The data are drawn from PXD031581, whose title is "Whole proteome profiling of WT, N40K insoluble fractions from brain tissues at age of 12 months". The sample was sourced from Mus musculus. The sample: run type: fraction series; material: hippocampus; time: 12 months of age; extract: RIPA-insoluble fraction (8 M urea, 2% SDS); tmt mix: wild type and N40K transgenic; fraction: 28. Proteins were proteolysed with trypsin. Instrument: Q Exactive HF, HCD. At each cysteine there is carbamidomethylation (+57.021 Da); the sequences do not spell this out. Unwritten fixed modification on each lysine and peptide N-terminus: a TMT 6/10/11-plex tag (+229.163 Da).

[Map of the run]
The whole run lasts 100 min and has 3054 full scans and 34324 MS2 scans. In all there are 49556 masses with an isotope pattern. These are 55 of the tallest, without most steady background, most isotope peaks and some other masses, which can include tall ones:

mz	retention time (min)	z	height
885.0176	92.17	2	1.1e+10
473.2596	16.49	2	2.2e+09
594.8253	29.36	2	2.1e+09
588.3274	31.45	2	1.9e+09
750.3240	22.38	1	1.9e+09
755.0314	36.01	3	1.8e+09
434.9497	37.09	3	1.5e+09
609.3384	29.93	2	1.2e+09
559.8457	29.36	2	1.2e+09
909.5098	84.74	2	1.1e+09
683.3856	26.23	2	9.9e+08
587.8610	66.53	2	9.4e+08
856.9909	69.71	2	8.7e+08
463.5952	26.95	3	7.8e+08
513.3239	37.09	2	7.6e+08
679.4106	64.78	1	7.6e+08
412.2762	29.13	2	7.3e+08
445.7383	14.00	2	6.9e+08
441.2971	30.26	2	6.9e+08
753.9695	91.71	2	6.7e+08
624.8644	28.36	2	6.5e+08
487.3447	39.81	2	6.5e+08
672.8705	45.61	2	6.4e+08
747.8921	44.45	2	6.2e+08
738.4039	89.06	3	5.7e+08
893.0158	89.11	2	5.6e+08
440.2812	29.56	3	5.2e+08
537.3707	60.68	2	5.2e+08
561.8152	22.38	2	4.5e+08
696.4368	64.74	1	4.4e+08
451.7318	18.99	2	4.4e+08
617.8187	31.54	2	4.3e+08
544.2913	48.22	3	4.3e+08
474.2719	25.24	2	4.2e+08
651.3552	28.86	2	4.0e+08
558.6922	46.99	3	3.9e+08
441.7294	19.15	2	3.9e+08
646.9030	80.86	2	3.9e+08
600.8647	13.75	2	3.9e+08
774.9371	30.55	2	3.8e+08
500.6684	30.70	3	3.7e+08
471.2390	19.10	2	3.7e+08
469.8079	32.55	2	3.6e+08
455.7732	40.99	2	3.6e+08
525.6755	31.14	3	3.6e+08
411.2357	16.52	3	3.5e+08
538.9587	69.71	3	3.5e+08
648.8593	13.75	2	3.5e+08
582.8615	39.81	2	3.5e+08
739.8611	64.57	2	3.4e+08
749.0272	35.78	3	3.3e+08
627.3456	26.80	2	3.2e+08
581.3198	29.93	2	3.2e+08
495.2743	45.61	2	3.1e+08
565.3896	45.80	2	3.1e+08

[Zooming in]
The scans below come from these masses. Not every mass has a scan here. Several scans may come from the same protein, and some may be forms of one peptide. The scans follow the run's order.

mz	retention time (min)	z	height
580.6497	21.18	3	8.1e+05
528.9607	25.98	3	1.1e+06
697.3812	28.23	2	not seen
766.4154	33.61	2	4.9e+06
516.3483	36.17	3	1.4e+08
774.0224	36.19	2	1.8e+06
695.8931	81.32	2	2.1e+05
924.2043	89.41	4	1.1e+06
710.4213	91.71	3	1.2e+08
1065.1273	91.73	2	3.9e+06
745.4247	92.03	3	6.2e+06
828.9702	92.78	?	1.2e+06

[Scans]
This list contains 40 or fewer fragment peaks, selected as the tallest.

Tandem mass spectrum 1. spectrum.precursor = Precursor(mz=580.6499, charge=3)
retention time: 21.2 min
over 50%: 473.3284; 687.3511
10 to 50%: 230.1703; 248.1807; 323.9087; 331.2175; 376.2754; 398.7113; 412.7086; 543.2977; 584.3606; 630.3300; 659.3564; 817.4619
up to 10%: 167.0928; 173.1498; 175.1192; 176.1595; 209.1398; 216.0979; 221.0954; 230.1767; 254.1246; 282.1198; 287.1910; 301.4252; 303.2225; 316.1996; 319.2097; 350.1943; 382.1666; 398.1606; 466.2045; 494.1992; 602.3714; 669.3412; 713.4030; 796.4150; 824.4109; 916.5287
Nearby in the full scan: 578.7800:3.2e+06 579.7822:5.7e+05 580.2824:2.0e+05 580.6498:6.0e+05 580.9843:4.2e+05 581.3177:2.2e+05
Ion assignments:
376.2754 → y1 +K
473.3284 → y2 +P
602.3714 → y3 +E
817.4619 → y5 +SQ
916.5287 → y6 +V
331.2175 → b1 +T
543.2977 → b3 +PD
630.3300 → b4 +S
687.3511 → b5 +G
824.4109 → b6 +H
412.7086 → b6(2+)
584.3606 → y3-H2O
713.4030 → y4-NH3
669.3412 → b5-H2O
303.2225 → a1
659.3564 → a5
796.4150 → a6
216.0979 → int. SQ
282.1198 → int. SGH
494.1992 → int. PDSGH
230.1703 → whole tag
Possible sequences:
* TPDSGHVSQEPK [99%]
Protein: Rap1 GTPase-activating protein 1 (Rap1gap, A2ALS5)

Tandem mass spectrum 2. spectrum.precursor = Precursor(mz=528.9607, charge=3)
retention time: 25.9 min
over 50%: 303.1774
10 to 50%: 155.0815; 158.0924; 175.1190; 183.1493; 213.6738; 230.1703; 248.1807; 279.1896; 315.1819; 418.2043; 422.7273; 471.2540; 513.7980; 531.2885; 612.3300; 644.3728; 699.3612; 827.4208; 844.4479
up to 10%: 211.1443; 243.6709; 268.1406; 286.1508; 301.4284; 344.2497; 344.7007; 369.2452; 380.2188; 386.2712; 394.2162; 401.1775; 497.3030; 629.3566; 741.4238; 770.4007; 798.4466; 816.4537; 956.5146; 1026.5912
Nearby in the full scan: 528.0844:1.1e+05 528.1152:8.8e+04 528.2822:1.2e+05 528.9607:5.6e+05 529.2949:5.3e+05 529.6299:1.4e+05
Ion assignments:
175.1190 → y1 +R
303.1774 → y3 +GA
418.2043 → y4 +D
531.2885 → y5 +L
644.3728 → y6 +I
741.4238 → y7 +P
798.4466 → y8 +G
956.5146 → y10 +SA
386.2712 → b1 +R
629.3566 → b3 +QD
315.1819 → b3(2+)
394.2162 → b5(2+) +SA
844.4479 → b6 +G
422.7273 → b6(2+)
471.2540 → b7(2+) +P
158.0924 → y1-NH3
286.1508 → y3-NH3
401.1775 → y4-NH3
497.3030 → b2-NH3
612.3300 → b3-NH3
699.3612 → b4-NH3
770.4007 → b5-NH3
827.4208 → b6-NH3
816.4537 → a6
155.0815 → int. GP
183.1493 → int. PI-CO
211.1443 → int. PI
230.1703 → whole tag
Possible sequences:
* RQDSAGPILDGAR [99%]
Protein: Cingulin-like protein 1 (Cgnl1, Q6AW69)

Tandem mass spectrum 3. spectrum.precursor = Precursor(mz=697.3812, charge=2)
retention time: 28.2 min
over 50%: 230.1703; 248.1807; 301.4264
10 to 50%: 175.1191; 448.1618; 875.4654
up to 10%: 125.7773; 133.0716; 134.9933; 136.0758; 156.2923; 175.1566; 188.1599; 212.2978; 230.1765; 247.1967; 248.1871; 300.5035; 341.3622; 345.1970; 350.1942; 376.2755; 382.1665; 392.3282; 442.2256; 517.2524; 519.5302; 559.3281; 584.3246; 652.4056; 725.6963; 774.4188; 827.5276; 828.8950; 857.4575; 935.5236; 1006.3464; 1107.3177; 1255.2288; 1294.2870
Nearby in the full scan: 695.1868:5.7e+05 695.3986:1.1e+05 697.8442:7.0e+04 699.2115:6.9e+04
Ion assignments: no ion series assigned
Possible sequences: no confident match

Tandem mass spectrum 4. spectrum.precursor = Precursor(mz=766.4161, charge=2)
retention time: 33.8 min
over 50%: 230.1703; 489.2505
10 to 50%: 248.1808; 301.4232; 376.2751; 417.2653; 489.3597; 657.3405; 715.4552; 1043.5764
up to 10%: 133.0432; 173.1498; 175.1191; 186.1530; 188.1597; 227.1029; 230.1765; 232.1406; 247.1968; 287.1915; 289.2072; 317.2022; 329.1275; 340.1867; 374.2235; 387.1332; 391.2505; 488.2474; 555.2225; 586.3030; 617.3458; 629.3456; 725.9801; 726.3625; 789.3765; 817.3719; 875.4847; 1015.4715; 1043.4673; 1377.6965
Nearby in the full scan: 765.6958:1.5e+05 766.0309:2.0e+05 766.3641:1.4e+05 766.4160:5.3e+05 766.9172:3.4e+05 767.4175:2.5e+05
Ion assignments:
376.2751 → y1 +K
489.3597 → y2 +I
715.4552 → y4 +PE
875.4847 → y5 +C
1043.5764 → y7 +PA
317.2022 → b1 +S
374.2235 → b2 +G
489.2505 → b3 +D
586.3030 → b4 +P
657.3405 → b5 +A
817.3719 → b6 +C
1043.4673 → b8 +PE
289.2072 → a1
629.3456 → a5
789.3765 → a6
1015.4715 → a8
227.1029 → int. PE
329.1275 → int. PAC
340.1867 → int. PEI
387.1332 → int. CPE
555.2225 → int. PACPE
133.0432 → imm C(cam)
230.1703 → whole tag
Possible sequences:
* SGDPACPEIK [99%]
Protein: Rap1 GTPase-activating protein 1 (Rap1gap, A2ALS5)

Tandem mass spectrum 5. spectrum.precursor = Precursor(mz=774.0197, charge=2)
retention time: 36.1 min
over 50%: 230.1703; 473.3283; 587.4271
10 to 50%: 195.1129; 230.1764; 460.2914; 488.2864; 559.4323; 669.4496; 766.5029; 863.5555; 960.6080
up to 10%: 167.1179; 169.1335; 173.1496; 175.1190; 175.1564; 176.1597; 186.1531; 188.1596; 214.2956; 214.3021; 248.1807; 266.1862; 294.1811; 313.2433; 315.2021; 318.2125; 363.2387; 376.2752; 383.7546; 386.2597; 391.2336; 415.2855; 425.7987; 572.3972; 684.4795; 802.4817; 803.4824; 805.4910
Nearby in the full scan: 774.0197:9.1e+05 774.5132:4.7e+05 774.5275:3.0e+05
Ion assignments:
376.2752 → y1 +K
473.3283 → y2 +P
572.3972 → y3 +V
669.4496 → y4 +P
766.5029 → y5 +P
383.7546 → y5(2+)
863.5555 → y6 +P
960.6080 → y7 +P
587.4271 → b1 +K
684.4795 → b2 +P
559.4323 → a1
167.1179 → int. PP-CO
195.1129 → int. PP
294.1811 → int. PPV
391.2336 → int. PPPV
488.2864 → int. PPPPV
230.1703 → whole tag
Possible sequences:
* KPPPPVPK [99%]
Protein: Disks large-associated protein 4 (Dlgap4, B1AZP2)

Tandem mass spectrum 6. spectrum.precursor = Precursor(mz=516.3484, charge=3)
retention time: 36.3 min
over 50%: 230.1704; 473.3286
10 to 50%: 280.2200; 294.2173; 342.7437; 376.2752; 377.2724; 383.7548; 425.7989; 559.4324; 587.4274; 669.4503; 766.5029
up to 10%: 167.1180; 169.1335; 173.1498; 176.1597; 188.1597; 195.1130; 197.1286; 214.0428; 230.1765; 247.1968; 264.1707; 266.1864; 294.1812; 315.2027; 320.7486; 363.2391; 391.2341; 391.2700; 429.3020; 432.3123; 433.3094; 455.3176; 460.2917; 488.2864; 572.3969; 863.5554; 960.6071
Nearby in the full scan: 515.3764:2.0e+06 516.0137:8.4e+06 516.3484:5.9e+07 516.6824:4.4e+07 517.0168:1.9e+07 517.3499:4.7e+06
The same neutral mass as scan 5, in a different charge state and at about the same time. The peaks in common include that scan's y1, y2, y3, y4, y5, y5(2+), y6 and y7.
Ion assignments:
376.2752 → y1 +K
473.3286 → y2 +P
572.3969 → y3 +V
669.4503 → y4 +P
766.5029 → y5 +P
383.7548 → y5(2+)
863.5554 → y6 +P
960.6071 → y7 +P
587.4274 → b1 +K
294.2173 → b1(2+)
342.7437 → b2(2+) +P
391.2700 → b3(2+) +P
455.3176 → y2-H2O
559.4324 → a1
167.1180 → int. PP-CO
169.1335 → int. PV-CO
195.1130 → int. PP
197.1286 → int. PV
294.1812 → int. PPV
391.2341 → int. PPPV
488.2864 → int. PPPPV
230.1704 → whole tag
Possible sequences:
* KPPPPVPK [99%]
Protein: Disks large-associated protein 4 (Dlgap4, B1AZP2)

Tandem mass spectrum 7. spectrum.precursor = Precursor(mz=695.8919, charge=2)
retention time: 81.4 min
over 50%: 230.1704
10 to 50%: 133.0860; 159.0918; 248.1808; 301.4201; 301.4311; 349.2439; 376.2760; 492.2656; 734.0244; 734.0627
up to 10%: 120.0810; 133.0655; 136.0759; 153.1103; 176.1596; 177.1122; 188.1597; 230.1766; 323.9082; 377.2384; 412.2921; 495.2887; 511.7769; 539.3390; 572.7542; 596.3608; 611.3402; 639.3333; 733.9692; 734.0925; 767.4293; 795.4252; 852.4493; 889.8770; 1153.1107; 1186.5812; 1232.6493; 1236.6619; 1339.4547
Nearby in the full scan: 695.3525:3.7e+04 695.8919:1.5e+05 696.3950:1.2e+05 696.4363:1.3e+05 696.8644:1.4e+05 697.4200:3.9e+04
Ion assignments:
376.2760 → y1 +K
539.3390 → y2 +Y
596.3608 → y3 +G
377.2384 → b1 +F
492.2656 → b2 +D
639.3333 → b3 +F
795.4252 → b5 +GV
852.4493 → b6 +G
349.2439 → a1
611.3402 → a3
767.4293 → a5
120.0810 → imm F
136.0759 → imm Y
230.1704 → whole tag
Possible sequences:
* FDFGVGYK [99%]
Protein: Adamts3 protein (Adamts3, B2RY45)

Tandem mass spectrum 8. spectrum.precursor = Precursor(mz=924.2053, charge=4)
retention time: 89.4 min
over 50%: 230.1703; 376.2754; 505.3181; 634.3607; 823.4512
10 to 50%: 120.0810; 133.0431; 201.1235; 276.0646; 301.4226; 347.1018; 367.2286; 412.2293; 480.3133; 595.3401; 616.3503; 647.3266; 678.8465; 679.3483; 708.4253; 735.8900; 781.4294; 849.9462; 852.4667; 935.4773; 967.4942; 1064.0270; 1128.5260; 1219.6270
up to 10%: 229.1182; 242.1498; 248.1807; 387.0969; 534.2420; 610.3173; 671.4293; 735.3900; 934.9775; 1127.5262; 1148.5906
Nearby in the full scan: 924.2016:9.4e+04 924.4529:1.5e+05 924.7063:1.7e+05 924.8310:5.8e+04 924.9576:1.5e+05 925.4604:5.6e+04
Ion assignments:
376.2754 → y1 +K
505.3181 → y2 +E
634.3607 → y3 +E
781.4294 → y4 +F
852.4667 → y5 +A
967.4942 → y6 +D
1127.5262 → y7 +C
367.2286 → b1 +H
480.3133 → b2 +I
595.3401 → b3 +D
708.4253 → b4 +I
823.4512 → b5 +D
412.2293 → b5(2+)
1148.5906 → b8 +PNN
1219.6270 → b9 +A
610.3173 → b9(2+)
678.8465 → b10(2+) +H
735.3900 → b11(2+) +I
934.9775 → b15(2+)
647.3266 → b16(3+) +A
616.3503 → y3-H2O
201.1235 → int. ID-CO
229.1182 → int. ID
242.1498 → int. LQ
276.0646 → int. CD
347.1018 → int. CDA
534.2420 → int. PNNAH
120.0810 → imm F
133.0431 → imm C(cam)
230.1703 → whole tag
679.3483 → b10(2+) iso1
735.8900 → b11(2+) iso1
1128.5260 → y7 iso1
Possible sequences:
* HIDIDPNNAHILDGNAADLQAECDAFEEK [99%]
Protein: Glucosamine-6-phosphate deaminase 2 (Gnpda2, Q9CRC9)

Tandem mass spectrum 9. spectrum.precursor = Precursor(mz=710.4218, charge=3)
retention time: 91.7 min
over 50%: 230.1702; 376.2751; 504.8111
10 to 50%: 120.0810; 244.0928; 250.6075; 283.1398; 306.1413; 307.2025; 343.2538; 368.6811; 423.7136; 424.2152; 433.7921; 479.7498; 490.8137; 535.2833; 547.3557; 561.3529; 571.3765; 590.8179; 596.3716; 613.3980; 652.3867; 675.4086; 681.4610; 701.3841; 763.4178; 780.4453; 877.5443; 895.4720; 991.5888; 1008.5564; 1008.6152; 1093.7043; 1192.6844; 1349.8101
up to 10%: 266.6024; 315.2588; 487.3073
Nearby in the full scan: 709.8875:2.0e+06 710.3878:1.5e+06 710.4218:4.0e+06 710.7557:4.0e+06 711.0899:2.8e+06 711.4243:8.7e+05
Ion assignments:
376.2751 → y1 +K
652.3867 → y3 +FE
780.4453 → y4 +Q
895.4720 → y5 +D
1008.5564 → y6 +L
343.2538 → b1 +I
613.3980 → b3 +NR
307.2025 → b3(2+)
1008.6152 → b7
504.8111 → b7(2+)
561.3529 → b8(2+) +L
1349.8101 → b10 +LD
675.4086 → b10(2+)
487.3073 → y2-H2O
763.4178 → y4-NH3
596.3716 → b3-NH3
877.5443 → b6-NH3
991.5888 → b7-NH3
315.2588 → a1
244.0928 → int. DQ
283.1398 → int. PAN
120.0810 → imm F
230.1702 → whole tag
Possible sequences:
* INRLPANLLDQFEK [99%]
Protein: Disks large-associated protein 4 (Dlgap4, B1AZP2)

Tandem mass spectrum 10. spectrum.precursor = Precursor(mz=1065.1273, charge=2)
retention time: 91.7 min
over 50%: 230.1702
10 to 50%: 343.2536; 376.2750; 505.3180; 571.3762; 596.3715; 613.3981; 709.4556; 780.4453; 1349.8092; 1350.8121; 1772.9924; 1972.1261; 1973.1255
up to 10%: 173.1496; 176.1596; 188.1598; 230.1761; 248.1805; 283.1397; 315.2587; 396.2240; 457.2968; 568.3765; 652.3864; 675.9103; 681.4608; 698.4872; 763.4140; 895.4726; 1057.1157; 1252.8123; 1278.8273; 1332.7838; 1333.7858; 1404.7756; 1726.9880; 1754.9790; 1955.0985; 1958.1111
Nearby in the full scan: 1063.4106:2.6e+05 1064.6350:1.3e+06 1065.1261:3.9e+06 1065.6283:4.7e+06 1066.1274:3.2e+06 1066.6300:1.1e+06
Same neutral mass as scan 9, in a different charge state and at about the same time. The peaks in common include that scan's b1, b3, b10, y1, y3, y4 and y5.
Ion assignments:
376.2750 → y1 +K
505.3180 → y2 +E
652.3864 → y3 +F
780.4453 → y4 +Q
895.4726 → y5 +D
343.2536 → b1 +I
457.2968 → b2 +N
613.3981 → b3 +R
1349.8092 → b10
763.4140 → y4-NH3
596.3715 → b3-NH3
709.4556 → b4-NH3
1332.7838 → b10-NH3
315.2587 → a1
283.1397 → int. PAN
396.2240 → int. LPAN
230.1702 → whole tag
1333.7858 → b10-NH3 iso1
Possible sequences:
* INRLPANLLDQFEK [99%]
Protein: Disks large-associated protein 4 (Dlgap4, B1AZP2)

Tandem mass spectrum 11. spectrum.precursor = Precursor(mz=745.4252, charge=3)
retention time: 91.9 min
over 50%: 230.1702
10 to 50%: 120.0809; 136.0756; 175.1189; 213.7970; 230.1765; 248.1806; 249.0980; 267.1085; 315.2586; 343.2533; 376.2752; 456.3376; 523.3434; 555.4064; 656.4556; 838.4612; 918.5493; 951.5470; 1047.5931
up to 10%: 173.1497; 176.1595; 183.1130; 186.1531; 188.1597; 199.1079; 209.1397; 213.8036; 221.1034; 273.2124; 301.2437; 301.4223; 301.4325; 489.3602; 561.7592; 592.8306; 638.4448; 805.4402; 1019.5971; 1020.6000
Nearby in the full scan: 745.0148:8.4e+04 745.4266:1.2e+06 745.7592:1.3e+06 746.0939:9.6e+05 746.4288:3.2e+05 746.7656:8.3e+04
Ion assignments:
376.2752 → y1 +K
523.3434 → y2 +F
838.4612 → y5 +SNN
951.5470 → y6 +I
343.2533 → b1 +L
456.3376 → b2 +I
555.4064 → b3 +V
656.4556 → b4 +T
918.5493 → b6 +FD
1047.5931 → b7 +E
592.8306 → b8(2+) +H
638.4448 → b4-H2O
315.2586 → a1
1019.5971 → a7
249.0980 → int. EH-H2O
267.1085 → int. EH
120.0809 → imm F
230.1702 → whole tag
Possible sequences:
* LIVTFDEHVISNNFK [99%]
Protein: Rap1 GTPase-activating protein 1 (Rap1gap, A2ALS5)

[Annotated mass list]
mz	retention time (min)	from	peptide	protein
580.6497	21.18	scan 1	TPDSGHVSQEPK	Rap1gap
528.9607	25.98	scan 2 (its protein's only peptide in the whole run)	RQDSAGPILDGAR	Cgnl1 (rests on one peptide)
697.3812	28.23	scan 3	unassigned	-
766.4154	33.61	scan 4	SGDPACPEIK	Rap1gap
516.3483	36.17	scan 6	KPPPPVPK	Dlgap4
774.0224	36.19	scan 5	KPPPPVPK	Dlgap4
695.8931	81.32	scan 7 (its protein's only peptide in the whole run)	FDFGVGYK	Adamts3 (rests on one peptide)
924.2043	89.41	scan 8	HIDIDPNNAHILDGNAADLQAECDAFEEK	Gnpda2
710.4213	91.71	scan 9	INRLPANLLDQFEK	Dlgap4
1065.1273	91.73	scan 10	INRLPANLLDQFEK	Dlgap4
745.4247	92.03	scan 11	LIVTFDEHVISNNFK	Rap1gap
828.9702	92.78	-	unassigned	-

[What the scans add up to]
- Scans 1, 4 and 11: 3 peptides of Rap1 GTPase-activating protein 1 (Rap1gap, A2ALS5). These scans cover residues 180-194, 522-533 and 639-648 of its 663 residues.
- Scans 5, 6, 9 and 10: 2 peptides of Disks large-associated protein 4 (Dlgap4, B1AZP2). These scans cover residues 97-110 and 924-931 of its 992 residues.